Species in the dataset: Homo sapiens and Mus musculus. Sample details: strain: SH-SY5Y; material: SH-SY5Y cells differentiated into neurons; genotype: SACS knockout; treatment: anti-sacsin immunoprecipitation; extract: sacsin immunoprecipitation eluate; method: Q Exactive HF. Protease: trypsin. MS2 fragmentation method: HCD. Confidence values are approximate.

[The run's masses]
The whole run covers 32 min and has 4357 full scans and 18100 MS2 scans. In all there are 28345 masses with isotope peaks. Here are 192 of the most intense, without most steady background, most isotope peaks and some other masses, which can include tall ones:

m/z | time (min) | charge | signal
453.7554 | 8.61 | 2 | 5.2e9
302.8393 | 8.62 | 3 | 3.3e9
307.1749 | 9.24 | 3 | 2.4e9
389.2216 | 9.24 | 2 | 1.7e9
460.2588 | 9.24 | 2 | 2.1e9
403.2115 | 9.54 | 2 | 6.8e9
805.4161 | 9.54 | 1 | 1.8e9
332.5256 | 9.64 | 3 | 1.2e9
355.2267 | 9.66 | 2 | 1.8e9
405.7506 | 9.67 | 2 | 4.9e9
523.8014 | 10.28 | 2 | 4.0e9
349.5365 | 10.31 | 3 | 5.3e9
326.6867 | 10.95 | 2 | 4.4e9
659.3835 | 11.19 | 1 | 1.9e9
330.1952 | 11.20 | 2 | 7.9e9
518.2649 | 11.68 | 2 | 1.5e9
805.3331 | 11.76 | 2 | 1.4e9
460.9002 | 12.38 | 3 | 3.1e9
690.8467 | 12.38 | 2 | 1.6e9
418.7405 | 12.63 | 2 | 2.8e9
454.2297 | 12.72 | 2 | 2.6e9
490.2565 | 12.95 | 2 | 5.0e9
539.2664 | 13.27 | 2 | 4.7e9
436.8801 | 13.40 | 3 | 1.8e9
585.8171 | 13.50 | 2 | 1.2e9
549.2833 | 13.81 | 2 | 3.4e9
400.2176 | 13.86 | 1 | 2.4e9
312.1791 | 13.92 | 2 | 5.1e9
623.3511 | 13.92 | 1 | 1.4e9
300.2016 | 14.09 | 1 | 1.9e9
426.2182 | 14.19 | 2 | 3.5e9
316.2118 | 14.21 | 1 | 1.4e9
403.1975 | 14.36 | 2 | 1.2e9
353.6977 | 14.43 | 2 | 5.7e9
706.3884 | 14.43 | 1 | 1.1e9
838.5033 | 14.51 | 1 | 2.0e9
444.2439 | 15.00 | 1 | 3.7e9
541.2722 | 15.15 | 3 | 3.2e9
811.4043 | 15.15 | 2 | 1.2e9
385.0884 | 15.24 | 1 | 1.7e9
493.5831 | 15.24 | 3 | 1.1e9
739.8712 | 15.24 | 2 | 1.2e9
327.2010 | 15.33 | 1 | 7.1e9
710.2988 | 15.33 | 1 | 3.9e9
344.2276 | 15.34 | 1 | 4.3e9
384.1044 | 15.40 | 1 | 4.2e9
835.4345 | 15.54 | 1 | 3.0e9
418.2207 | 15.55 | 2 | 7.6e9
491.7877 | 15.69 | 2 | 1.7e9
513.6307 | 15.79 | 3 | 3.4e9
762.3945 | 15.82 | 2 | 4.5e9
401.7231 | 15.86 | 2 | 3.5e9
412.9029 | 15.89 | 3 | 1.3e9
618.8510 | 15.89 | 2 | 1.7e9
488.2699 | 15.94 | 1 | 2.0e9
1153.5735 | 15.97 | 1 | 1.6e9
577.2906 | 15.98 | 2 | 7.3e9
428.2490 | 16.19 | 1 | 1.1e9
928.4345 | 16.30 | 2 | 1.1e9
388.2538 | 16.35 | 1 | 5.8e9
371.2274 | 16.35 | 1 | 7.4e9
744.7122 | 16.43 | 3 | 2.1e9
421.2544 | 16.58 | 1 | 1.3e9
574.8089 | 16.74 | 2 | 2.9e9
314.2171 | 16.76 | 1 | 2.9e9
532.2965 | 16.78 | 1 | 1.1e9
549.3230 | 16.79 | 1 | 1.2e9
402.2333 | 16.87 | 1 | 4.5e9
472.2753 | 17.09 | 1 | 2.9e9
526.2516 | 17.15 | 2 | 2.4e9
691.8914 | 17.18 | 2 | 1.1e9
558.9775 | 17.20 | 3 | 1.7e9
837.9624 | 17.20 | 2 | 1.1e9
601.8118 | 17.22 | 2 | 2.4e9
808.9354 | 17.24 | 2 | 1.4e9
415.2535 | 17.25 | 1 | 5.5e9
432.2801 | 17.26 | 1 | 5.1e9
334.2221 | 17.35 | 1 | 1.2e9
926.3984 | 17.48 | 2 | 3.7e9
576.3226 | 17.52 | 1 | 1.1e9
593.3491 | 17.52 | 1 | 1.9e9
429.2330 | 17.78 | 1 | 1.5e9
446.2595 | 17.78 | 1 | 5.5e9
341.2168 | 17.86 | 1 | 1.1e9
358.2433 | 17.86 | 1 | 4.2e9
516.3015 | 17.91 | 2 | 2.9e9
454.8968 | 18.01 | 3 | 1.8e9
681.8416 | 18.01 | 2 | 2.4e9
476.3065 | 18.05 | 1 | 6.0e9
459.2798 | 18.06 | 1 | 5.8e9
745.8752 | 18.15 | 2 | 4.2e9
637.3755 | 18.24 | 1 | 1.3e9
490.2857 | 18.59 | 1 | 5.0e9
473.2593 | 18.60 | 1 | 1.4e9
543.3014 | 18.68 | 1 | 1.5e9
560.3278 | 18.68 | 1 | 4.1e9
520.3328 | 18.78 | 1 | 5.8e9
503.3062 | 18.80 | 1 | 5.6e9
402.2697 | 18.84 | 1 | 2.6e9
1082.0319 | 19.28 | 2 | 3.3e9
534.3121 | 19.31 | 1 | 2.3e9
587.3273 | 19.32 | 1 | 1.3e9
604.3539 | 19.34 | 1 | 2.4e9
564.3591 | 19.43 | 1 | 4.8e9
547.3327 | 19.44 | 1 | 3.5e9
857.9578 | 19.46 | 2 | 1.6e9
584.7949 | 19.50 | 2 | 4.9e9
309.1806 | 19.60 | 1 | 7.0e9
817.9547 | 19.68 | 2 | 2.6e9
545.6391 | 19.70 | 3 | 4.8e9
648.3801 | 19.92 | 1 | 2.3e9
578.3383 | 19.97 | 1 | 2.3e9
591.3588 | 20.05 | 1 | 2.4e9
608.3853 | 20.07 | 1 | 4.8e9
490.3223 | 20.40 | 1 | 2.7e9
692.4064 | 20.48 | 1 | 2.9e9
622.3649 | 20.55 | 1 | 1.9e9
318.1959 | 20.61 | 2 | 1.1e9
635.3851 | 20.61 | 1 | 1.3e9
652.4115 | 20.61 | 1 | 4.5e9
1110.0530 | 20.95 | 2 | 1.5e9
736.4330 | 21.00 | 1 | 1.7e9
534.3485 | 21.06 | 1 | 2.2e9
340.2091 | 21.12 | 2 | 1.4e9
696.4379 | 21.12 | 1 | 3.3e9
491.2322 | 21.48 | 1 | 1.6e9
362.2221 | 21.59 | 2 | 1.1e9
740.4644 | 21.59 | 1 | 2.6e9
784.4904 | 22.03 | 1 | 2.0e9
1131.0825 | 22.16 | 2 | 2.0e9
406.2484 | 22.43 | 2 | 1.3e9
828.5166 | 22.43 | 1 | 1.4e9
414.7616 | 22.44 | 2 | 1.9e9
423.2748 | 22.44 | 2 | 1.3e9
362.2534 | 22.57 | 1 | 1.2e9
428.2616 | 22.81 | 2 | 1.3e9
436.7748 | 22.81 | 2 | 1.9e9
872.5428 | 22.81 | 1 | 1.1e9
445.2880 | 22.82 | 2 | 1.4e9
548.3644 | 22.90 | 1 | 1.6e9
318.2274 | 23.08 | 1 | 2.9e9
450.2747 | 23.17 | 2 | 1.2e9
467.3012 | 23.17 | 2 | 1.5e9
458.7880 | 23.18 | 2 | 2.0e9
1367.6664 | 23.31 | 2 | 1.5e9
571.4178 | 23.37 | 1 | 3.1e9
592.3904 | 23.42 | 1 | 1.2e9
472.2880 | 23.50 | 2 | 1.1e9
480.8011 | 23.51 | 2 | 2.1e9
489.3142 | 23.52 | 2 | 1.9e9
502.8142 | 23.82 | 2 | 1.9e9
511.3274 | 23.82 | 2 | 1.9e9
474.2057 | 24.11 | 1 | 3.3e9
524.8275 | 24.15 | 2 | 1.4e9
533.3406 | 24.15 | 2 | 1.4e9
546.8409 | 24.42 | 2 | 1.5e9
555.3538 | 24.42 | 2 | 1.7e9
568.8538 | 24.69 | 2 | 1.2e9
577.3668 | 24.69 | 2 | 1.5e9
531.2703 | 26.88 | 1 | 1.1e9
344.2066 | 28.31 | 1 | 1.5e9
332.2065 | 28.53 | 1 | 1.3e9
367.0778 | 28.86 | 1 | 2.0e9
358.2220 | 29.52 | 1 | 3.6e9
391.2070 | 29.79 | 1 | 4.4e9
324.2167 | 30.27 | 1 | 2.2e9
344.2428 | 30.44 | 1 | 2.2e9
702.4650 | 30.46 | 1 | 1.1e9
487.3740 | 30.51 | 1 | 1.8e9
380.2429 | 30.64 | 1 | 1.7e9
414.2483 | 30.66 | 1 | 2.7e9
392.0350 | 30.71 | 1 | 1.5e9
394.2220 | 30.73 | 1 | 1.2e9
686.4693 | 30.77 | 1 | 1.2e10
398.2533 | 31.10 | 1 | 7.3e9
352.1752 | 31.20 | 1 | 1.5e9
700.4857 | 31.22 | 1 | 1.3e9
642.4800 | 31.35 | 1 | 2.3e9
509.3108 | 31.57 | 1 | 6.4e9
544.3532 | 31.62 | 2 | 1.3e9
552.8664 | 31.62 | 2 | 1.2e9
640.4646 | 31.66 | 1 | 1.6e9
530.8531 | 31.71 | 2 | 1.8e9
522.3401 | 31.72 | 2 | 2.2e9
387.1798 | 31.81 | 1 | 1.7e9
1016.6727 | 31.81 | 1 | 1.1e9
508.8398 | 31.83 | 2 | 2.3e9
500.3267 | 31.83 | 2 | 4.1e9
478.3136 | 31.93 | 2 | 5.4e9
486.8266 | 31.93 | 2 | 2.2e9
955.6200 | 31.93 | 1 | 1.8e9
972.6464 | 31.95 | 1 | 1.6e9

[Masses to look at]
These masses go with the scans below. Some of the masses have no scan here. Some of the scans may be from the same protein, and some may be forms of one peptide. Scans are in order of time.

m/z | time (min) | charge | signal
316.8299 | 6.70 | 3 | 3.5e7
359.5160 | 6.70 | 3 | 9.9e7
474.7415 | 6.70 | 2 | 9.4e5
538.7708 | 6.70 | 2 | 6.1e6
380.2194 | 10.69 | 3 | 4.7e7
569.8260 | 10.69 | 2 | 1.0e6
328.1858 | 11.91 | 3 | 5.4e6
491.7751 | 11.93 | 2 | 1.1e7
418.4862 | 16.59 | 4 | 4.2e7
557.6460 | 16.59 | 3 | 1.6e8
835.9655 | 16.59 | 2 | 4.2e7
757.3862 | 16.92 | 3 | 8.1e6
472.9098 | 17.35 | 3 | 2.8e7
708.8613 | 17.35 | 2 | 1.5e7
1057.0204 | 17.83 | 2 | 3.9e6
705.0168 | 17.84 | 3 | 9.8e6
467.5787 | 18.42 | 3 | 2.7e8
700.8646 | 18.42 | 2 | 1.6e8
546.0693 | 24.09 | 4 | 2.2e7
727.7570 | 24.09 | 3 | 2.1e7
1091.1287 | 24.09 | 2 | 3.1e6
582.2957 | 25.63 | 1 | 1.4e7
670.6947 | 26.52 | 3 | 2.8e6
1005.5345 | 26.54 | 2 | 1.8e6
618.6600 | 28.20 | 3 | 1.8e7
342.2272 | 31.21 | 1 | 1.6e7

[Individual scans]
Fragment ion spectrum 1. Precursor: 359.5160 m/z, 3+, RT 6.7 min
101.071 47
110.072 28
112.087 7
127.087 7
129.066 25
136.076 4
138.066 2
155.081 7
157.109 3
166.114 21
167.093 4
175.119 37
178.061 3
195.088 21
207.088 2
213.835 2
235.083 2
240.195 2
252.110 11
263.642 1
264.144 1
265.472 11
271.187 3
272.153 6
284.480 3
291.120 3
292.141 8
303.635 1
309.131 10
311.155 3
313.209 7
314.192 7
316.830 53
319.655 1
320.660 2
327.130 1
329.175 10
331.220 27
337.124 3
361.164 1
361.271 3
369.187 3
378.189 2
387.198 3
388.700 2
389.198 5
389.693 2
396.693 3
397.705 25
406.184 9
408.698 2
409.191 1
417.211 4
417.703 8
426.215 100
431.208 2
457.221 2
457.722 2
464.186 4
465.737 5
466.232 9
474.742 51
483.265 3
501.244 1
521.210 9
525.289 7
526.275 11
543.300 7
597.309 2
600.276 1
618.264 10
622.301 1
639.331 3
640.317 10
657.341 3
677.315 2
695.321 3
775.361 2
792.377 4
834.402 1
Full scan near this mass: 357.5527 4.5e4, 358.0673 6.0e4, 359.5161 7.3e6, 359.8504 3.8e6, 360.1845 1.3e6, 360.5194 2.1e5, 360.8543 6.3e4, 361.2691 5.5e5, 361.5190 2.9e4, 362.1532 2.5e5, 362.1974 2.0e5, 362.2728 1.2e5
Suggested sequence: GAPGHNPDRR
Confidence: near certain, 99%
Peak labels: a2 at 101.071 | imm. H at 110.072 | imm. R-NH3 at 112.087 | int(PG-CO) at 127.087 | b2 at 129.066 | int(PG) at 155.081 | y1-H2O at 157.109 | y2++ at 166.114 | int(GH-CO) at 167.093 | y1 at 175.119 | int(GH) at 195.088 | int(HN) at 252.110 | y4-NH3++ at 263.642 | y4++ at 272.153 | y7+++ at 284.480 | int(PGH) at 292.141 | int(GHN) at 309.131 | y2-H2O at 313.209 | y2-NH3 at 314.192 | y8+++ at 316.830 | y5-NH3++ at 320.660 | int(NPD) at 327.130 | y5++ at 329.175 | y2 at 331.220 | int(PDR) at 369.187 | y6-H2O++ at 388.700 | y6++ at 397.705 | int(PGHN) at 406.184 | y7-H2O++ at 417.211 | y7-NH3++ at 417.703 | y7++ at 426.215 | int(HNPD) at 464.186 | y8-H2O++ at 465.737 | y8-NH3++ at 466.232 | y8++ at 474.742 | y4-H2O at 525.289 | y4-NH3 at 526.275 | y4 at 543.300 | int(PGHNPD) at 618.264 | y5-H2O at 639.331 | y5-NH3 at 640.317 | y5 at 657.341 | y7-NH3 at 834.402

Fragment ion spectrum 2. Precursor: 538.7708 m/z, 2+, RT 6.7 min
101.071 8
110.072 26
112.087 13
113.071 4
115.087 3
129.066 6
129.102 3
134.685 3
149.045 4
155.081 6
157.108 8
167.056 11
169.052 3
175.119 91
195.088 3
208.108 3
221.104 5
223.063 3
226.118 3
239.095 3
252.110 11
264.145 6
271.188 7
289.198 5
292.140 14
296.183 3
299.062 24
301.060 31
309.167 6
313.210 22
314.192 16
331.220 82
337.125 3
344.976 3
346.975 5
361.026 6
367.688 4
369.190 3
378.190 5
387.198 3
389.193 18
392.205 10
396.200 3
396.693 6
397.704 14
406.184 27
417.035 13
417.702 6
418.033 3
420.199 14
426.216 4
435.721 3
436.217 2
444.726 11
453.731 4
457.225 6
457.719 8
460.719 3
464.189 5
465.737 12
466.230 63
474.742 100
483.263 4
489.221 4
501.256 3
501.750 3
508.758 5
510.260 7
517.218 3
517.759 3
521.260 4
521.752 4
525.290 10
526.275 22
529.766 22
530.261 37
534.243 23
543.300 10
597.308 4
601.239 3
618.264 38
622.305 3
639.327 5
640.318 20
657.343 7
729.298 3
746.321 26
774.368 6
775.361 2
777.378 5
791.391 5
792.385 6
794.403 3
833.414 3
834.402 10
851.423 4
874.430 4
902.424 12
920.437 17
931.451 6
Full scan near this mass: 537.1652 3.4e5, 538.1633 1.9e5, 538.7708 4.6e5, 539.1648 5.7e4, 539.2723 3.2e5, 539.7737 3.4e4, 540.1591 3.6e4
The same neutral mass as scan 1, in a different charge state and at about the same time. Shared peaks include scan 1's b2, y1, y2, y4, y5, y6++, y7++ and y8++.
Suggested sequence: GAPGHNPDRR
Confidence: near certain, 99%
Peak labels: a2 at 101.071 | imm. H at 110.072 | imm. R-NH3 at 112.087 | b2 at 129.066 | int(PG) at 155.081 | y1-H2O at 157.108 | y1 at 175.119 | int(GH) at 195.088 | b3-H2O at 208.108 | b3 at 226.118 | int(HN) at 252.110 | int(PGH) at 292.140 | y2-H2O at 313.210 | y2-NH3 at 314.192 | y2 at 331.220 | int(PDR) at 369.190 | y6-NH3++ at 389.193 | a5 at 392.205 | y6++ at 397.704 | int(PGHN) at 406.184 | y7-NH3++ at 417.702 | b5 at 420.199 | y7++ at 426.216 | int(HNPD) at 464.189 | y8-H2O++ at 465.737 | y8-NH3++ at 466.230 | y8++ at 474.742 | y9-H2O++ at 501.256 | y9-NH3++ at 501.750 | y9++ at 510.260 | b6-NH3 at 517.218 | y4-H2O at 525.290 | y4-NH3 at 526.275 | p-H2O++ at 529.766 | p-NH3++ at 530.261 | b6 at 534.243 | y4 at 543.300 | int(PGHNPD) at 618.264 | y5-H2O at 639.327 | y5-NH3 at 640.318 | y5 at 657.343 | b8-NH3 at 729.298 | b8 at 746.321 | y6-NH3 at 777.378 | y6 at 794.403 | y7-H2O at 833.414 | y7-NH3 at 834.402 | y7 at 851.423 | a9 at 874.430 | b9 at 902.424 | y8-NH3 at 931.451

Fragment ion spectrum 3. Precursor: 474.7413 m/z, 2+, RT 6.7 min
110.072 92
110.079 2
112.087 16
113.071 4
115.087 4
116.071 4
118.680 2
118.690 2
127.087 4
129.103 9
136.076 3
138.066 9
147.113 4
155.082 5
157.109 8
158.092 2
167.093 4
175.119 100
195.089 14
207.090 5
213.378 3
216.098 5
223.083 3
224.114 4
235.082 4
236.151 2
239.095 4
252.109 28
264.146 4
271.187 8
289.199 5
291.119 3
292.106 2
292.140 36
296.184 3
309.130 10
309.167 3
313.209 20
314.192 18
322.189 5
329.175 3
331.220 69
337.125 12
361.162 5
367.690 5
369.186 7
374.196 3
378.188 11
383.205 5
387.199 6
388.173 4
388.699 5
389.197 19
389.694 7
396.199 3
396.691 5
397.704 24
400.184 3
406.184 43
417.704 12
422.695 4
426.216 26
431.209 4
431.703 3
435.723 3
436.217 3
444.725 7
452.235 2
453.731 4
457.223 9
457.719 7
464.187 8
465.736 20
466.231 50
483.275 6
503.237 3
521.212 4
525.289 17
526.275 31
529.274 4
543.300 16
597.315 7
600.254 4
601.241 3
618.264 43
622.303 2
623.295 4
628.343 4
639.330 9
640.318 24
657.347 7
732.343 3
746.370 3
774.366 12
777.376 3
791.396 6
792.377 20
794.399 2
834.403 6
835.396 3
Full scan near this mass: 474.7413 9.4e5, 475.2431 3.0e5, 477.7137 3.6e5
Compared with scan 1, the neutral mass is about 128.06 Da lighter. The two peak together, so the shorter may have broken off the longer in the ion source. Shared peaks include scan 1's y1, y2, y4, y5, y5++, y6++ and y7++.
Suggested sequence: PGHNPDRR
Confidence: near certain, 99%
Peak labels: imm. H at 110.072 | imm. R-NH3 at 112.087 | a2 at 127.087 | b2 at 155.082 | y1-H2O at 157.109 | y1-NH3 at 158.092 | int(GH-CO) at 167.093 | y1 at 175.119 | int(GH) at 195.089 | int(HN-CO) at 224.114 | int(HN) at 252.109 | a3 at 264.146 | b3 at 292.140 | int(GHN) at 309.130 | y2-H2O at 313.209 | y2-NH3 at 314.192 | y5++ at 329.175 | y2 at 331.220 | int(PDR) at 369.186 | a4 at 378.188 | b4-H2O at 388.173 | y6-H2O++ at 388.699 | y6++ at 397.704 | b4 at 406.184 | y7-NH3++ at 417.704 | y7++ at 426.216 | int(HNPD) at 464.187 | p-H2O++ at 465.736 | p-NH3++ at 466.231 | b5 at 503.237 | y4-H2O at 525.289 | y4-NH3 at 526.275 | y4 at 543.300 | b6-H2O at 600.254 | b6-NH3 at 601.241 | b6 at 618.264 | y5-H2O at 639.330 | y5-NH3 at 640.318 | y5 at 657.347 | a7 at 746.370 | b7 at 774.366 | y6-NH3 at 777.376 | y6 at 794.399 | y7-NH3 at 834.403

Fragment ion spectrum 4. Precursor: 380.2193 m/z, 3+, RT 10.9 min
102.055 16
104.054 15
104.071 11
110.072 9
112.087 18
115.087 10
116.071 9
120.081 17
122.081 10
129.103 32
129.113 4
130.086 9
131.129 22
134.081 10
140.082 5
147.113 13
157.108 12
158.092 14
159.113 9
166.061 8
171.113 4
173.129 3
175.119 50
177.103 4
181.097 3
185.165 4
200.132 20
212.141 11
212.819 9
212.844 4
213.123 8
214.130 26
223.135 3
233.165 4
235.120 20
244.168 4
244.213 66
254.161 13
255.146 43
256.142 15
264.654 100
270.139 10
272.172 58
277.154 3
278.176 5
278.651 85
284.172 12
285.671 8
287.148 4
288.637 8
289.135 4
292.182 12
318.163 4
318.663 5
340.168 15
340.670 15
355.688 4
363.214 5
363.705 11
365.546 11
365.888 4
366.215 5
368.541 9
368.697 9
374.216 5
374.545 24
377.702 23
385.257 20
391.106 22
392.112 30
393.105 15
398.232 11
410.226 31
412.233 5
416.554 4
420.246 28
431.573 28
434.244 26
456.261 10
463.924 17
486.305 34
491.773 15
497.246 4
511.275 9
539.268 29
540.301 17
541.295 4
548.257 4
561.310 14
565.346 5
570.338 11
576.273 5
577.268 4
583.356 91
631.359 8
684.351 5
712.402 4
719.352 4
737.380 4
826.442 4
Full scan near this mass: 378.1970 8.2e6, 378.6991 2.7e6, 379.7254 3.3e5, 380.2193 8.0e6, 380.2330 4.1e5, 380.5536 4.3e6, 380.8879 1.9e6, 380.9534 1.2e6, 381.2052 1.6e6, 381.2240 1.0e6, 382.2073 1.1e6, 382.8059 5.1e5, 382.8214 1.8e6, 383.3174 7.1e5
Suggested sequence: RRNEPTLPR
Confidence: near certain, 99%
Peak labels: imm. E at 102.055 | imm. R-NH3 at 112.087 | a1 at 129.113 | b2++ at 157.108 | y1-NH3 at 158.092 | y1 at 175.119 | b3++ at 214.130 | y2-H2O at 254.161 | y2-NH3 at 255.146 | b4-NH3++ at 270.139 | y2 at 272.172 | b4++ at 278.651 | y5++ at 292.182 | b5-NH3++ at 318.663 | b6-H2O++ at 368.697 | p-H2O+++ at 374.216 | p-NH3+++ at 374.545 | b6++ at 377.702 | y3 at 385.257 | b3-NH3 at 410.226 | b7++ at 434.244 | y4 at 486.305 | y8++ at 491.773 | int(RNEP) at 497.246 | b4-NH3 at 539.268 | y5-H2O at 565.346 | y5 at 583.356 | y6 at 712.402 | y7 at 826.442

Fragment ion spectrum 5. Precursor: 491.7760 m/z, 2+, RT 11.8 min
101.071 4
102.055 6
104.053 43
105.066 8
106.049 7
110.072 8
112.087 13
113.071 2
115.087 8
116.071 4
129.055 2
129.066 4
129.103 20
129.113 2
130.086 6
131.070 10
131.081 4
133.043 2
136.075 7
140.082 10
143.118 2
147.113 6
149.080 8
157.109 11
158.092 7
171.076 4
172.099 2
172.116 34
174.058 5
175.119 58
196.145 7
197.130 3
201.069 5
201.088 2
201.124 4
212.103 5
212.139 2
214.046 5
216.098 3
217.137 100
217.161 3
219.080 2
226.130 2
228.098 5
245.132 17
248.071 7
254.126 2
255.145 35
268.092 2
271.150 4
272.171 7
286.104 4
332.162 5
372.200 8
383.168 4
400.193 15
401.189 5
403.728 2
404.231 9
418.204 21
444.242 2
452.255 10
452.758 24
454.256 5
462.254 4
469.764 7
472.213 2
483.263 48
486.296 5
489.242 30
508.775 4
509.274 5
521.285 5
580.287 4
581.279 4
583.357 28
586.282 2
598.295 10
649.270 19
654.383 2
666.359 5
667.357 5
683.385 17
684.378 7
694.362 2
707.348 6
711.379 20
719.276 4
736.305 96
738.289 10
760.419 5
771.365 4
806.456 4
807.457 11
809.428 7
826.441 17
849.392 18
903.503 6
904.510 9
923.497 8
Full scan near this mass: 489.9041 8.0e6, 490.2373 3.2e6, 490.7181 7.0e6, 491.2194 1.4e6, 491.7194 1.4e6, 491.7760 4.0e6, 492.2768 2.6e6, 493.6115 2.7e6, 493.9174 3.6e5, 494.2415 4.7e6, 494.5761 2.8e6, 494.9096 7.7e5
Against scan 4, the neutral mass is about 156.10 Da lighter. Shared peaks include scan 4's y1, y2, y4, y5 and y7.
Suggested sequence: RNEPTLPR
Confidence: near certain, 99%
Peak labels: imm. E at 102.055 | imm. R-NH3 at 112.087 | a1 at 129.113 | y1-H2O at 157.109 | y1-NH3 at 158.092 | y1 at 175.119 | b2-NH3 at 254.126 | y2-NH3 at 255.145 | b2 at 271.150 | y2 at 272.171 | a3 at 372.200 | b3-NH3 at 383.168 | b3 at 400.193 | p-NH3++ at 483.263 | y4 at 486.296 | b5-H2O at 580.287 | y5 at 583.357 | b5 at 598.295 | a6 at 683.385 | b6-NH3 at 694.362 | b6 at 711.379 | y7 at 826.441

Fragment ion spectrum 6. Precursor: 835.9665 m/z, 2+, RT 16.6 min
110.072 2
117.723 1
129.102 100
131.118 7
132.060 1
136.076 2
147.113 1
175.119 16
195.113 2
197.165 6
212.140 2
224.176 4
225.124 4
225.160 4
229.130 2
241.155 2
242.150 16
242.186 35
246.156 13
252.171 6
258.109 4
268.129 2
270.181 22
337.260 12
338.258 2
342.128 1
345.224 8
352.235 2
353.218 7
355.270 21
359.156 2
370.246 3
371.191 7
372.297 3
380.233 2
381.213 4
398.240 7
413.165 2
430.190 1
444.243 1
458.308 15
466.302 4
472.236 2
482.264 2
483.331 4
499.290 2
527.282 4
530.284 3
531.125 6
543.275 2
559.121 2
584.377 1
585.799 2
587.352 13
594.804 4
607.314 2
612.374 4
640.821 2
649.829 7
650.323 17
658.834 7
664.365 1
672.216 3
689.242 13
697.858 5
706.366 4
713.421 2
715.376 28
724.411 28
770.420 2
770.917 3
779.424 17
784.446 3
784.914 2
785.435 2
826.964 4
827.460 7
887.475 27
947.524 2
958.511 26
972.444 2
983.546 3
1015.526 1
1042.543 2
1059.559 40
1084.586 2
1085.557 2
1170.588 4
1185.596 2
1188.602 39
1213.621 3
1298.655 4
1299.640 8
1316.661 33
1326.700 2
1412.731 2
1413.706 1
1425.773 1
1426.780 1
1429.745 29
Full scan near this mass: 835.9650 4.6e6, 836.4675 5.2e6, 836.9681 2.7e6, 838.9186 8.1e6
Suggested sequence: LKLQETAYHELVAR
Confidence: near certain, 99%
Peak labels: imm. H at 110.072 | imm. Y at 136.076 | y1 at 175.119 | b2-H2O at 224.176 | b2-NH3 at 225.160 | y2-NH3 at 229.130 | int(LQ) at 242.150 | b2 at 242.186 | y2 at 246.156 | int(QE) at 258.109 | b3-H2O at 337.260 | y3 at 345.224 | b3 at 355.270 | int(QET) at 359.156 | int(KLQ) at 370.246 | int(LQE) at 371.191 | int(QETA) at 430.190 | y7++ at 444.243 | y4 at 458.308 | b4-NH3 at 466.302 | b4 at 483.331 | int(KLQE) at 499.290 | y9++ at 530.284 | a5 at 584.377 | y10-H2O++ at 585.799 | y5 at 587.352 | y10++ at 594.804 | b10++ at 607.314 | b5 at 612.374 | y11-H2O++ at 649.829 | y11-NH3++ at 650.323 | y11++ at 658.834 | y12-H2O++ at 706.366 | b6 at 713.421 | y12++ at 715.376 | y6 at 724.411 | y13-H2O++ at 770.420 | y13-NH3++ at 770.917 | y13++ at 779.424 | p-H2O++ at 826.964 | p-NH3++ at 827.460 | y7 at 887.475 | b8 at 947.524 | y8 at 958.511 | y9 at 1059.559 | b9 at 1084.586 | y10-H2O at 1170.588 | y10 at 1188.602 | b10 at 1213.621 | y11-H2O at 1298.655 | y11-NH3 at 1299.640 | y11 at 1316.661 | b11 at 1326.700 | y12-NH3 at 1412.731 | b12 at 1425.773 | b12 iso1 at 1426.780 | y12 at 1429.745

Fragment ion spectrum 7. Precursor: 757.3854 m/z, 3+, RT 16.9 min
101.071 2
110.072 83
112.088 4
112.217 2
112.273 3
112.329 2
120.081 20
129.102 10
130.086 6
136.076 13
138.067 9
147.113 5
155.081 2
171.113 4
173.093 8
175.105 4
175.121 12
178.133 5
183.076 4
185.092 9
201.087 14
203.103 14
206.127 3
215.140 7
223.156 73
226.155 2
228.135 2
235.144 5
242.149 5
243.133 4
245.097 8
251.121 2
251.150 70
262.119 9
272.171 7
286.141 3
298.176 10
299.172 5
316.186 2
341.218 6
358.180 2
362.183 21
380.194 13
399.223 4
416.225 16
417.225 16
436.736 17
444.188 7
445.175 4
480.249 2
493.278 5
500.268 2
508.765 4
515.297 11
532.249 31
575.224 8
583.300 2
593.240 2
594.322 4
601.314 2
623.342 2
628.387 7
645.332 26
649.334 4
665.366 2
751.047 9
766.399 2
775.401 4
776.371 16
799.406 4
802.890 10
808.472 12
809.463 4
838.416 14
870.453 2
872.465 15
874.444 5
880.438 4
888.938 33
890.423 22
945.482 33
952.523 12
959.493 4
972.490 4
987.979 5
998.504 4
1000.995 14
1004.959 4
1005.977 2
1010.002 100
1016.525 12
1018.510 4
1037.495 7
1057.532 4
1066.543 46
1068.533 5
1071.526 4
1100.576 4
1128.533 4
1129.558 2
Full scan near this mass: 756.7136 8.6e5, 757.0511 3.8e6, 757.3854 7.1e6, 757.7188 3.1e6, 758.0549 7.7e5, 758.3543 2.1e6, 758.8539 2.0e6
Suggested sequence: HLELTATMQVEEATGQAAGRR via the M+1 peak
Confidence: very likely, 90%
Peak labels: imm. Q at 101.071 | imm. H at 110.072 | imm. R-NH3 at 112.088 | int(TA-H2O) at 155.081 | int(TA) at 173.093 | y1 at 175.121 | int(EA-H2O) at 183.076 | int(EA) at 201.087 | int(LT) at 215.140 | a2 at 223.156 | int(QV) at 228.135 | int(LE) at 243.133 | b2 at 251.150 | b3-H2O at 362.183 | b3 at 380.194 | b4 at 493.278 | y10++ at 508.765 | b5 at 594.322 | b6 at 665.366 | p-H2O+++ at 751.047 | y15++ at 802.890 | y16++ at 838.416 | y9-NH3 at 870.453 | y17++ at 888.938 | y18++ at 945.482 | y10-H2O at 998.504 | y19-H2O++ at 1000.995 | y19++ at 1010.002 | y10 at 1016.525 | y20-H2O++ at 1057.532 | y20++ at 1066.543 | y11-NH3 at 1128.533

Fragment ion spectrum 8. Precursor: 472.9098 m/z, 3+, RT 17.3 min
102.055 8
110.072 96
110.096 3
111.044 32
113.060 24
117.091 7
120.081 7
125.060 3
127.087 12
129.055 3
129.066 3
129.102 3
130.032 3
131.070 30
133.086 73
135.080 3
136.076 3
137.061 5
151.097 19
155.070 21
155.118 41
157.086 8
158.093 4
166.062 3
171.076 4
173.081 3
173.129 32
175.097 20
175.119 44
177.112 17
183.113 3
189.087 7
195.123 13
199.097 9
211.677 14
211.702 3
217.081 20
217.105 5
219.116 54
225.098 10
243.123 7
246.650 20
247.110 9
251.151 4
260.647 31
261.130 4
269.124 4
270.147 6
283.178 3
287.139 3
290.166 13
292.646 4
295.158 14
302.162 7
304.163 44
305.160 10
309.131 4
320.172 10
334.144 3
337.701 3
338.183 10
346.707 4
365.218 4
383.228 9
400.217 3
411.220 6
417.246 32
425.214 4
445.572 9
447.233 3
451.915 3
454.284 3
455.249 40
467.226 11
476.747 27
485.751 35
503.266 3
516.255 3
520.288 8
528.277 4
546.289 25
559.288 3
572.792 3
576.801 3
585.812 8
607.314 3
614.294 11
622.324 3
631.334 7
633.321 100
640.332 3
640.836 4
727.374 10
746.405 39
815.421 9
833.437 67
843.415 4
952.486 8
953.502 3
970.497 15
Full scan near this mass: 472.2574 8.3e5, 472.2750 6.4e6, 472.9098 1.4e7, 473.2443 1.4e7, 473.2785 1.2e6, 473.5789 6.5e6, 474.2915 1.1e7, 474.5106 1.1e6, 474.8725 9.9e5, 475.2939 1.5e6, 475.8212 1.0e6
Suggested sequence: M[Oxidation]VSIHSLSELER
Confidence: near certain, 99%
Peak labels: imm. E at 102.055 | imm. H at 110.072 | y1-NH3 at 158.093 | y1 at 175.119 | b2-CH4SO at 183.113 | int(SE-CO) at 189.087 | int(SE) at 217.081 | a2 at 219.116 | int(HS) at 225.098 | b2 at 247.110 | int(IH) at 251.151 | b3-CH4SO at 270.147 | y2-NH3 at 287.139 | b5++ at 292.646 | y2 at 304.163 | int(SIH-H2O) at 320.172 | b3 at 334.144 | int(SIH) at 338.183 | b4-CH4SO at 383.228 | y3-NH3 at 400.217 | y3 at 417.246 | int(SIHS) at 425.214 | b4 at 447.233 | y8-H2O++ at 476.747 | y8++ at 485.751 | b5-CH4SO at 520.288 | y4-H2O at 528.277 | y4 at 546.289 | y10-H2O++ at 576.801 | y10++ at 585.812 | y5 at 633.321 | y6 at 746.405 | y7-H2O at 815.421 | y7 at 833.437 | y8-H2O at 952.486 | y8 at 970.497

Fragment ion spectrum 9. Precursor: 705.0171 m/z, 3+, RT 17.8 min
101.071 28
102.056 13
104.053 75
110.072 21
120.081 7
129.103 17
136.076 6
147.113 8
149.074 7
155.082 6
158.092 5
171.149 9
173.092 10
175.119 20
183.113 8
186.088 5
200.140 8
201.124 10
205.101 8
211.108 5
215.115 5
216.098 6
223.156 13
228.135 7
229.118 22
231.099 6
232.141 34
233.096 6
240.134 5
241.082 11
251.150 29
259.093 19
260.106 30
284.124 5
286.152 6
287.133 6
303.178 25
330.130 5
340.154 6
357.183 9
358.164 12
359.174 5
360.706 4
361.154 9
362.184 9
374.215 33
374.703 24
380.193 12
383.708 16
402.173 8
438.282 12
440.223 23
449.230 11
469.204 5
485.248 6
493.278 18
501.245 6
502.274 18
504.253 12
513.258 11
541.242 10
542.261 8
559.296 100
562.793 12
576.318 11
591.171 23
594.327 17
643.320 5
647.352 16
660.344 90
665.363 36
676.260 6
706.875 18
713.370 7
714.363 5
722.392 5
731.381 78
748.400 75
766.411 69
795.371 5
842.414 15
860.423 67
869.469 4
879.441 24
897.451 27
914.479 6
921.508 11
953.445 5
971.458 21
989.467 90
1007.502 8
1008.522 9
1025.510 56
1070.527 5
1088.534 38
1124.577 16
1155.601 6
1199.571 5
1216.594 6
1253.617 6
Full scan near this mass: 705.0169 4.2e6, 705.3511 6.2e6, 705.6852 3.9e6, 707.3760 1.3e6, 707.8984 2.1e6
Suggested sequence: HLELTATMQVEEATGQAAGR
Confidence: near certain, 99%
Peak labels: imm. Q at 101.071 | imm. E at 102.056 | imm. M at 104.053 | imm. H at 110.072 | int(TA-H2O) at 155.082 | y1-NH3 at 158.092 | int(TA) at 173.092 | y1 at 175.119 | int(GQ) at 186.088 | int(QV-CO) at 200.140 | int(VE-CO) at 201.124 | int(TM-CO) at 205.101 | int(VE-H2O) at 211.108 | y2-NH3 at 215.115 | a2 at 223.156 | int(QV) at 228.135 | int(VE) at 229.118 | int(EE-CO) at 231.099 | y2 at 232.141 | int(TM) at 233.096 | int(EE-H2O) at 241.082 | b2 at 251.150 | int(EE) at 259.093 | int(MQ) at 260.106 | y3-NH3 at 286.152 | int(TGQ) at 287.133 | y3 at 303.178 | int(EEA) at 330.130 | int(VEE-H2O) at 340.154 | int(VEE) at 358.164 | int(MQV) at 359.174 | int(TMQ) at 361.154 | b3-H2O at 362.184 | y4 at 374.215 | b7-H2O++ at 374.703 | b3 at 380.193 | b7++ at 383.708 | b8-H2O++ at 440.223 | b8++ at 449.230 | y5-NH3 at 485.248 | b4 at 493.278 | y5 at 502.274 | b9-H2O++ at 504.253 | b9++ at 513.258 | y6 at 559.296 | b10++ at 562.793 | b5-H2O at 576.318 | b5 at 594.327 | y7-NH3 at 643.320 | b6-H2O at 647.352 | y7 at 660.344 | b6 at 665.363 | y8-H2O at 713.370 | y8 at 731.381 | b7-H2O at 748.400 | b7 at 766.411 | y9-H2O at 842.414 | y9 at 860.423 | b8-H2O at 879.441 | b8 at 897.451 | y10-H2O at 971.458 | y10 at 989.467 | b9-H2O at 1007.502 | b9 at 1025.510 | y11-H2O at 1070.527 | y11 at 1088.534 | b10 at 1124.577 | y12-NH3 at 1199.571 | y12 at 1216.594 | b11 at 1253.617

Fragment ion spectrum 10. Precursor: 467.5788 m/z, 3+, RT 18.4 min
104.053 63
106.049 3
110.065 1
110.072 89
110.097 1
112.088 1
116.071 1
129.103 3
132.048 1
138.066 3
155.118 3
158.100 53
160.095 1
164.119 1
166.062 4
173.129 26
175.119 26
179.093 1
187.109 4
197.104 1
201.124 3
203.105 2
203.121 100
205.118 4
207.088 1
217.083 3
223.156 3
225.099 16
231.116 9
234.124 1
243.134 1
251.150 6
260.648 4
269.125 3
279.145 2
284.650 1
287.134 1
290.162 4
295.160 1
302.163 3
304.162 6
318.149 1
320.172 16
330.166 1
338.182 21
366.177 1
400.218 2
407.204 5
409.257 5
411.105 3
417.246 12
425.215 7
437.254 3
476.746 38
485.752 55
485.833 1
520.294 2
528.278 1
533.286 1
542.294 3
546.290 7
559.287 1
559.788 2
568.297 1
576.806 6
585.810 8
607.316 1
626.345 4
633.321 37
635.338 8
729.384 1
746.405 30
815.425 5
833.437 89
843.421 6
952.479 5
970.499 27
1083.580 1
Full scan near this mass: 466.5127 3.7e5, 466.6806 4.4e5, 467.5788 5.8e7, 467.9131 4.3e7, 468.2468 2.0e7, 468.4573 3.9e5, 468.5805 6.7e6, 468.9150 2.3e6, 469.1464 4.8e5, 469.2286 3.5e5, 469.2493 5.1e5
Against scan 8, the neutral mass is about 15.99 Da lighter. Shared peaks include scan 8's y3, y4, y5, y6, y7, y8, y8++ and y10++. Shifted by that mass, divided by the ion's charge: that scan's b2 to 231.116, b3 to 318.149, b5++ to 284.650.
Suggested sequence: MVSIHSLSELER
Confidence: near certain, 99%
Peak labels: imm. M at 104.053 | imm. H at 110.072 | imm. R-NH3 at 112.088 | int(SI-CO) at 173.129 | y1 at 175.119 | int(VS) at 187.109 | int(HS-CO) at 197.104 | int(SI) at 201.124 | a2 at 203.121 | int(HS-H2O) at 207.088 | int(SE) at 217.083 | int(IH-CO) at 223.156 | int(HS) at 225.099 | b2 at 231.116 | int(EL) at 243.134 | int(IH) at 251.150 | b5++ at 284.650 | y2-NH3 at 287.134 | y2 at 304.162 | b3 at 318.149 | int(SIH-H2O) at 320.172 | int(LSE) at 330.166 | int(SIH) at 338.182 | y3-NH3 at 400.218 | y3 at 417.246 | int(SIHS) at 425.215 | int(VSIH) at 437.254 | y8-H2O++ at 476.746 | y8++ at 485.752 | y4-H2O at 528.278 | y9-H2O++ at 533.286 | y9++ at 542.294 | y4 at 546.290 | b5 at 568.297 | y10-H2O++ at 576.806 | y10++ at 585.810 | y11-H2O++ at 626.345 | y5 at 633.321 | y11++ at 635.338 | y6-NH3 at 729.384 | y6 at 746.405 | y7-H2O at 815.425 | y7 at 833.437 | y8-H2O at 952.479 | y8 at 970.499 | y9 at 1083.580

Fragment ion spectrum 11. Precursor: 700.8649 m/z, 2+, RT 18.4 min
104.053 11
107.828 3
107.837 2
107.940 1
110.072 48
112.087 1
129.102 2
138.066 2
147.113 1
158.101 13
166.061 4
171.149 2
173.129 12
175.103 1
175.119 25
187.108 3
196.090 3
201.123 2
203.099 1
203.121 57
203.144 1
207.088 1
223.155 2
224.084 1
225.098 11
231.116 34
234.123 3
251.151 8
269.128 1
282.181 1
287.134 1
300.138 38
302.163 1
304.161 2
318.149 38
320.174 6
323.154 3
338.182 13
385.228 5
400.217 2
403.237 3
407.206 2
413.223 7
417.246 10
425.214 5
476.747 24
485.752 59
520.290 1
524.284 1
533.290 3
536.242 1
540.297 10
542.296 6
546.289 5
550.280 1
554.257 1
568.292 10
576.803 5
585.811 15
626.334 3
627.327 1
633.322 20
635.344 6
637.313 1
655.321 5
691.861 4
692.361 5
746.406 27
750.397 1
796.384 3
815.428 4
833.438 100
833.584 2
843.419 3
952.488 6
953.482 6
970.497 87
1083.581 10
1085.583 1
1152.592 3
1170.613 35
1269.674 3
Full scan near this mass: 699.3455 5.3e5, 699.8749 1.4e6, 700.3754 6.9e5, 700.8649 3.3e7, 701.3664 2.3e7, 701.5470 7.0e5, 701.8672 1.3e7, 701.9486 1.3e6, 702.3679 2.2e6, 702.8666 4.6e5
Same neutral mass as scan 10, in a different charge state and at about the same time. Shared peaks include scan 10's y6, y7, y8, y8++, y9, y9++, y10++ and y11++.
Suggested sequence: MVSIHSLSELER
Confidence: near certain, 99%
Peak labels: imm. M at 104.053 | imm. H at 110.072 | imm. R-NH3 at 112.087 | int(SI-CO) at 173.129 | y1 at 175.119 | int(VS) at 187.108 | int(SI) at 201.123 | a2 at 203.121 | int(HS-H2O) at 207.088 | int(IH-CO) at 223.155 | int(HS) at 225.098 | b2 at 231.116 | int(IH) at 251.151 | y2-NH3 at 287.134 | b3-H2O at 300.138 | y2 at 304.161 | b3 at 318.149 | int(SIH-H2O) at 320.174 | int(SIH) at 338.182 | y3-NH3 at 400.217 | b4-H2O at 413.223 | y3 at 417.246 | int(SIHS) at 425.214 | y8-H2O++ at 476.747 | y8++ at 485.752 | y9-H2O++ at 533.290 | a5 at 540.297 | y9++ at 542.296 | y4 at 546.289 | b5-H2O at 550.280 | b5 at 568.292 | y10-H2O++ at 576.803 | y10++ at 585.811 | y11-H2O++ at 626.334 | a6 at 627.327 | y5 at 633.322 | y11++ at 635.344 | b6-H2O at 637.313 | b6 at 655.321 | p-H2O++ at 691.861 | p-H2O++ iso1 at 692.361 | y6 at 746.406 | b7-H2O at 750.397 | y7-H2O at 815.428 | y7 at 833.438 | y8-H2O at 952.488 | y8 at 970.497 | y9 at 1083.581 | y10 at 1170.613 | y11 at 1269.674

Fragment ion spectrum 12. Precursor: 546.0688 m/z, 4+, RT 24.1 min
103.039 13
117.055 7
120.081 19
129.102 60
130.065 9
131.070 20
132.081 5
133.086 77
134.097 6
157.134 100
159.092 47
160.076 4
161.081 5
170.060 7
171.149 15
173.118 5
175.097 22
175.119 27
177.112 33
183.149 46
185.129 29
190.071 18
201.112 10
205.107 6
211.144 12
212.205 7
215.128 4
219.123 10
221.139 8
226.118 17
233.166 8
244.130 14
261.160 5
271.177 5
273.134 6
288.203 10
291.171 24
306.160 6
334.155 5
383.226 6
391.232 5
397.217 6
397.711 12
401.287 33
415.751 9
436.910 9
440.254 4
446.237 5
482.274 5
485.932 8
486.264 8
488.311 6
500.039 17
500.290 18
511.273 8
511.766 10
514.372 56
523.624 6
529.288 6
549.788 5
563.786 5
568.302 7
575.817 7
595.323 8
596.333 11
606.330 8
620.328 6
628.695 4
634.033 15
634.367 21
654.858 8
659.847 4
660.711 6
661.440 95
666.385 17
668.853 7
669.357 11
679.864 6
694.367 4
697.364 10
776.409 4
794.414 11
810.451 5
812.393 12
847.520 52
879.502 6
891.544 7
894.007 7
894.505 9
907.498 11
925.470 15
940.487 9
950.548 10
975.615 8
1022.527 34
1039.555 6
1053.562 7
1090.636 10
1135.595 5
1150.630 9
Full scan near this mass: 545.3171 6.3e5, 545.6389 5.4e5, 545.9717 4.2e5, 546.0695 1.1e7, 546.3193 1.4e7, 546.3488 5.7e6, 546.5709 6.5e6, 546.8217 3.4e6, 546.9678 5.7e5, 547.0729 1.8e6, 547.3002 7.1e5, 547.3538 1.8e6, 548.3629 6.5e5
Suggested sequence: ALPIDRPNTLDKWFLILR
Confidence: near certain, 99%
Peak labels: imm. F at 120.081 | a2 at 157.134 | imm. W at 159.092 | y1 at 175.119 | b2 at 185.129 | y2-NH3 at 271.177 | y2 at 288.203 | y3 at 401.287 | y6-NH3++ at 415.751 | int(PIDR) at 482.274 | y7++ at 488.311 | y16++++ at 500.039 | y16++++ iso1 at 500.290 | y4 at 514.372 | y14+++ at 596.333 | y15+++ at 634.033 | y15+++ iso1 at 634.367 | y5 at 661.440 | int(PNTLDK) at 669.357 | y6 at 847.520 | y14++ at 894.007 | y14++ iso1 at 894.505 | y15++ at 950.548 | y7 at 975.615 | y8 at 1090.636

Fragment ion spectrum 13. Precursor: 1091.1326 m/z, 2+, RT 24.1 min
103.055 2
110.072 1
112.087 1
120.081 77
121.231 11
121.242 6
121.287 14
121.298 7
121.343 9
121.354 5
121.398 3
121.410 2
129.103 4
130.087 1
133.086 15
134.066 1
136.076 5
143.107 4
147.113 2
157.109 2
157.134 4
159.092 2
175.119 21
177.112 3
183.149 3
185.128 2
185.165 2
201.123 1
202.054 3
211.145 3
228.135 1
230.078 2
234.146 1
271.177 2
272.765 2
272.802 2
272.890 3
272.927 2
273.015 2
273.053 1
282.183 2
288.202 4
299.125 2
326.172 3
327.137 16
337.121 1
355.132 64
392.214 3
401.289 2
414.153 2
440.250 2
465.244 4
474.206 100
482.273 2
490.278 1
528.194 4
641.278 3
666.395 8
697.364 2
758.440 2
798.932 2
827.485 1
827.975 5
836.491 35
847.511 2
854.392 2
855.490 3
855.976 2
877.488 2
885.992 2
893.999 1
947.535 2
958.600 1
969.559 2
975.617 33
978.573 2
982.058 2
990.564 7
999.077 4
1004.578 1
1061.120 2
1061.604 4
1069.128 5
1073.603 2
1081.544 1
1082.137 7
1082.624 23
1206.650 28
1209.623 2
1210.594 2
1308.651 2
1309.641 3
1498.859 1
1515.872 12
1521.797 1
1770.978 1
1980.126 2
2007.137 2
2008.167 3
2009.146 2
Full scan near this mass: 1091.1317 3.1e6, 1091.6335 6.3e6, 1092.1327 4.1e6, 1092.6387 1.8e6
Same neutral mass as scan 12, at another charge and at about the same time. Shared peaks include that scan's b2, y1, y2, y3, y6, y7 and y14++.
Suggested sequence: ALPIDRPNTLDKWFLILR
Confidence: near certain, 98%
Peak labels: imm. R-NH3 at 112.087 | imm. F at 120.081 | y1-H2O at 157.109 | a2 at 157.134 | imm. W at 159.092 | y1 at 175.119 | int(LP-CO) at 183.149 | b2 at 185.128 | int(LP) at 211.145 | y2-NH3 at 271.177 | b3 at 282.183 | y2 at 288.202 | int(PID) at 326.172 | y3 at 401.289 | int(PIDR) at 482.273 | b6 at 666.395 | y12++ at 758.440 | y13-H2O++ at 827.485 | y13-NH3++ at 827.975 | y13++ at 836.491 | y6 at 847.511 | b8 at 877.488 | y14++ at 893.999 | b16++ at 947.535 | y7-NH3 at 958.600 | y7 at 975.617 | y16-NH3++ at 990.564 | y16++ at 999.077 | b10-H2O at 1073.603 | p-H2O++ at 1082.137 | p-NH3++ at 1082.624 | b11 at 1206.650 | y12-NH3 at 1498.859 | y12 at 1515.872 | y16-NH3 at 1980.126 | b17 at 2007.137

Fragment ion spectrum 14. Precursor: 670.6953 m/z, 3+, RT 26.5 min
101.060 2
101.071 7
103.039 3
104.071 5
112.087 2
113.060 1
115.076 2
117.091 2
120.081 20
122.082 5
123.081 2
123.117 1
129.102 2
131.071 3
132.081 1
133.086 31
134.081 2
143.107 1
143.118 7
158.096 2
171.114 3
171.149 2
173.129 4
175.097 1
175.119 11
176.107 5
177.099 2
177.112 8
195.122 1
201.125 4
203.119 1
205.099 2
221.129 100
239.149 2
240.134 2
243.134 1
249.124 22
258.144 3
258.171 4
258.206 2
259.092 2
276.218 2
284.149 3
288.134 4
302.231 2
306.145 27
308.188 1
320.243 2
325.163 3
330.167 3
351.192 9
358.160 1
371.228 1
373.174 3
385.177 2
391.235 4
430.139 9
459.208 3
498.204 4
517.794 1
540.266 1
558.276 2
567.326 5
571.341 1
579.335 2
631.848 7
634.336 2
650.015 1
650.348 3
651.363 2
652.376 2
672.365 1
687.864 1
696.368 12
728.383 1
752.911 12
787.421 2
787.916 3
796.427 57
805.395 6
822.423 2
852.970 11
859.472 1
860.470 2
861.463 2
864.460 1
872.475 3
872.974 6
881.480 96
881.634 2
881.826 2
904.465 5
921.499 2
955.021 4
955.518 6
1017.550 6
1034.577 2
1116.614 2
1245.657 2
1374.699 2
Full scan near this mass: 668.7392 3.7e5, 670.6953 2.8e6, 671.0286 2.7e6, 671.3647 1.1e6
Suggested sequence: TFGISLEEVLVNEFTRR
Confidence: near certain, 99%
Peak labels: imm. R-NH3 at 112.087 | imm. F at 120.081 | int(GI-CO) at 143.118 | int(GI) at 171.114 | int(IS-CO) at 173.129 | y1 at 175.119 | int(IS) at 201.125 | int(FG) at 205.099 | a2 at 221.129 | int(GIS-H2O) at 240.134 | int(LE) at 243.134 | b2 at 249.124 | int(GIS) at 258.144 | int(EE) at 259.092 | b3-H2O at 288.134 | b3 at 306.145 | int(SLE) at 330.167 | int(EEV) at 358.160 | int(GISL) at 371.228 | int(SLEE) at 459.208 | y8++ at 517.794 | y9++ at 567.326 | y4 at 579.335 | y10++ at 631.848 | y11++ at 696.368 | y12++ at 752.911 | y13-H2O++ at 787.421 | y13-NH3++ at 787.916 | y13++ at 796.427 | y6-NH3 at 805.395 | y6 at 822.423 | y14++ at 852.970 | y15-H2O++ at 872.475 | y15-NH3++ at 872.974 | y15++ at 881.480 | y7-NH3 at 904.465 | y7 at 921.499 | y16++ at 955.021 | y16++ iso1 at 955.518 | y8-NH3 at 1017.550 | y8 at 1034.577 | y9-NH3 at 1116.614 | y10-NH3 at 1245.657 | y11-NH3 at 1374.699

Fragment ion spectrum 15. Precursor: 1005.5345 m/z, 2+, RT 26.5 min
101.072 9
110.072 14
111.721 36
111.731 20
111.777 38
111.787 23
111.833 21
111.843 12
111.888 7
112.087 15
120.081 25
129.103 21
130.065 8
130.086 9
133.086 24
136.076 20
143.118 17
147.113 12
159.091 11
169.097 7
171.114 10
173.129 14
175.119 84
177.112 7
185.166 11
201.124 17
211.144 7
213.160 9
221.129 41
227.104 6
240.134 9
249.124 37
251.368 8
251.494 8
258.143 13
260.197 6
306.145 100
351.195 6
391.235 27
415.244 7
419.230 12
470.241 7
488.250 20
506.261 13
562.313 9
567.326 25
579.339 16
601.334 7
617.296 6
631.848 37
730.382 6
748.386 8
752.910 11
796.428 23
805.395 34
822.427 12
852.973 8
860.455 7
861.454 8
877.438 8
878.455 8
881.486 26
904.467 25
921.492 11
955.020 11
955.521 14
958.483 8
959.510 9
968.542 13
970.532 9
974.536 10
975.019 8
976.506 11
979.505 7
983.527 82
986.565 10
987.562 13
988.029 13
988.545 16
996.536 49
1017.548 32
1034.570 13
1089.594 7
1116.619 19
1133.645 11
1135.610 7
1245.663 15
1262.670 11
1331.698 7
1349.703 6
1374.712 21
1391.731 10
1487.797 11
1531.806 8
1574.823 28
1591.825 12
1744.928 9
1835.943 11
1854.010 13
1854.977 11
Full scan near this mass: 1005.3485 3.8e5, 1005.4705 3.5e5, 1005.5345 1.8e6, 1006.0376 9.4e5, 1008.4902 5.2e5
The same neutral mass as scan 14, in a different charge state and at about the same time. The peaks in common include scan 14's y8, y9++, y10++, y12++, y13++, y14++, y15++ and y16++.
Suggested sequence: TFGISLEEVLVNEFTRR
Confidence: near certain, 99%
Peak labels: imm. R-NH3 at 112.087 | imm. F at 120.081 | int(GI-CO) at 143.118 | int(GI) at 171.114 | int(IS-CO) at 173.129 | y1 at 175.119 | int(VL-CO) at 185.166 | int(IS) at 201.124 | int(VL) at 213.160 | a2 at 221.129 | int(GIS-H2O) at 240.134 | b2 at 249.124 | int(GIS) at 258.143 | b3 at 306.145 | a4 at 391.235 | y3-NH3 at 415.244 | b4 at 419.230 | b5-H2O at 488.250 | b5 at 506.261 | y4-NH3 at 562.313 | y9++ at 567.326 | y4 at 579.339 | b6-H2O at 601.334 | y10++ at 631.848 | b7-H2O at 730.382 | b7 at 748.386 | y12++ at 752.910 | y13++ at 796.428 | y6-NH3 at 805.395 | y6 at 822.427 | y14++ at 852.973 | b8 at 877.438 | y15++ at 881.486 | y7-NH3 at 904.467 | y7 at 921.492 | y16++ at 955.020 | y16++ iso1 at 955.521 | b9-H2O at 958.483 | b9 at 976.506 | p-H2O++ at 996.536 | y8-NH3 at 1017.548 | y8 at 1034.570 | b10 at 1089.594 | y9-NH3 at 1116.619 | y9 at 1133.645 | y10-NH3 at 1245.663 | y10 at 1262.670 | y11-NH3 at 1374.712 | y11 at 1391.731 | y12-NH3 at 1487.797 | y13-NH3 at 1574.823 | y13 at 1591.825 | y15-NH3 at 1744.928 | b16 at 1835.943

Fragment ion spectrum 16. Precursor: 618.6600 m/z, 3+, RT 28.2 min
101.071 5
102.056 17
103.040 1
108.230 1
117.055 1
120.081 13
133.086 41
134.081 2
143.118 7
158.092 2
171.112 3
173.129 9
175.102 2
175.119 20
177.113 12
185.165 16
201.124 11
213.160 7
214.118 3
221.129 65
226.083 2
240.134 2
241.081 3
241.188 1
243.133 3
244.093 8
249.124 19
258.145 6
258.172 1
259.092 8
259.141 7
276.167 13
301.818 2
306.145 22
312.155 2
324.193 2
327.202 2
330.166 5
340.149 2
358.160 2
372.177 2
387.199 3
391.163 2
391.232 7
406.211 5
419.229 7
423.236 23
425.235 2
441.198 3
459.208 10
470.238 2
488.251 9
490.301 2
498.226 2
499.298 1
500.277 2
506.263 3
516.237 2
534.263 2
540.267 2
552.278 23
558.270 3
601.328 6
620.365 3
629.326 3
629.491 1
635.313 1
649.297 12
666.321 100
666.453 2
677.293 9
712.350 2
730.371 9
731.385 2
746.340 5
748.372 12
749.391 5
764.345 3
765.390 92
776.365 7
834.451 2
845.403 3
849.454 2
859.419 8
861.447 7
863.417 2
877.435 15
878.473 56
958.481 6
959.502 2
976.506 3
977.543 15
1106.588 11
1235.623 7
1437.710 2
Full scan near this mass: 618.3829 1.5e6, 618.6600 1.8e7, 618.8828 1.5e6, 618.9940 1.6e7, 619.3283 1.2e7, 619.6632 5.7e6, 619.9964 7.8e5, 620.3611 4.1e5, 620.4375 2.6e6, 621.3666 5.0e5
Against scan 15, the neutral mass is about 156.10 Da lighter. Shared peaks include scan 15's b2, b3, b4, b5, b8, b9 and y1. Shifted by that mass: scan 15's y4 to 423.236 (y3 here), y6 to 666.321 (y5 here), y7 to 765.390 (y6 here), y8 to 878.473 (y7 here), y9 to 977.543 (y8 here).
Suggested sequence: TFGISLEEVLVNEFTR
Confidence: near certain, 99%
Peak labels: imm. E at 102.056 | imm. F at 120.081 | int(GI-CO) at 143.118 | y1-NH3 at 158.092 | int(GI) at 171.112 | int(IS-CO) at 173.129 | y1 at 175.119 | int(VL-CO) at 185.165 | int(IS) at 201.124 | int(VL) at 213.160 | int(VN) at 214.118 | a2 at 221.129 | int(NE-H2O) at 226.083 | int(GIS-H2O) at 240.134 | int(EE-H2O) at 241.081 | int(LE) at 243.133 | int(NE) at 244.093 | b2 at 249.124 | int(GIS) at 258.145 | int(EE) at 259.092 | y2-NH3 at 259.141 | y2 at 276.167 | b3 at 306.145 | int(SLE-H2O) at 312.155 | int(LVN) at 327.202 | int(SLE) at 330.166 | int(EEV-H2O) at 340.149 | int(EEV) at 358.160 | int(LEE) at 372.177 | int(NEF) at 391.163 | a4 at 391.232 | y3-NH3 at 406.211 | b4 at 419.229 | y3 at 423.236 | int(SLEE) at 459.208 | b5-H2O at 488.251 | b5 at 506.263 | y4-H2O at 534.263 | y4 at 552.278 | b6-H2O at 601.328 | y5-NH3 at 649.297 | y5 at 666.321 | b7-H2O at 730.371 | y6-NH3 at 748.372 | y6 at 765.390 | b8-H2O at 859.419 | y7-NH3 at 861.447 | b8 at 877.435 | y7 at 878.473 | b9-H2O at 958.481 | b9 at 976.506 | y8 at 977.543 | y9 at 1106.588 | y10 at 1235.623

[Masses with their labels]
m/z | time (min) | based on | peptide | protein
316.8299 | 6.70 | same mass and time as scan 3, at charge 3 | PGHNPDRR | ARHGAP36
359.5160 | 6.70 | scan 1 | GAPGHNPDRR | ARHGAP36
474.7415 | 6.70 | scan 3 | PGHNPDRR | ARHGAP36
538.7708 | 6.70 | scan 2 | GAPGHNPDRR | ARHGAP36
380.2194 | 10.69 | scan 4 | RRNEPTLPR | ARHGAP36
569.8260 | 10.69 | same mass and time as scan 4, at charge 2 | RRNEPTLPR | ARHGAP36
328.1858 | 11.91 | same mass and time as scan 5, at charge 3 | RNEPTLPR | ARHGAP36
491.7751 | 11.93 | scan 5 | RNEPTLPR | ARHGAP36
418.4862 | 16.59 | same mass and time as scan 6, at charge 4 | LKLQETAYHELVAR | ARHGAP36
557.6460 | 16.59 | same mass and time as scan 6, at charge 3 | LKLQETAYHELVAR | ARHGAP36
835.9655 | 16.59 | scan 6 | LKLQETAYHELVAR | ARHGAP36
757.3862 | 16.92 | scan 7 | HLELTATMQVEEATGQAAGRR via the M+1 peak | ARHGAP36
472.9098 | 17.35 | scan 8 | M[Oxidation]VSIHSLSELER | ARHGAP36
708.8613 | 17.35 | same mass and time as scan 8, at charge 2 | M[Oxidation]VSIHSLSELER | ARHGAP36
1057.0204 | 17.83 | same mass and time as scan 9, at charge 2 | HLELTATMQVEEATGQAAGR | ARHGAP36
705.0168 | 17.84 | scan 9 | HLELTATMQVEEATGQAAGR | ARHGAP36
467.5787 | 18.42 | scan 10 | MVSIHSLSELER | ARHGAP36
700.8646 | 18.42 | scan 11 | MVSIHSLSELER | ARHGAP36
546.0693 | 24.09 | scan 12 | ALPIDRPNTLDKWFLILR | ARHGAP36
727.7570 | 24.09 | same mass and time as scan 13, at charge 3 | ALPIDRPNTLDKWFLILR | ARHGAP36
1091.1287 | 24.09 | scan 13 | ALPIDRPNTLDKWFLILR | ARHGAP36
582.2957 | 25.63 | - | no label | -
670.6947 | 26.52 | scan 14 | TFGISLEEVLVNEFTRR | ARHGAP36
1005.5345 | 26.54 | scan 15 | TFGISLEEVLVNEFTRR | ARHGAP36
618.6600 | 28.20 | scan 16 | TFGISLEEVLVNEFTR | ARHGAP36
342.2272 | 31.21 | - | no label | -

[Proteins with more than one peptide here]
- Scans 1, 2, 3, 4, 5, 6, 7, 8, 9, 10, 11, 12, 13, 14, 15 and 16: 11 peptides of Rho GTPase-activating protein 36 (ARHGAP36, Q6ZRI8). These scans cover residues 37-46, 49-74, 85-102, 112-128, 130-150 and 169-177 of its 547 residues.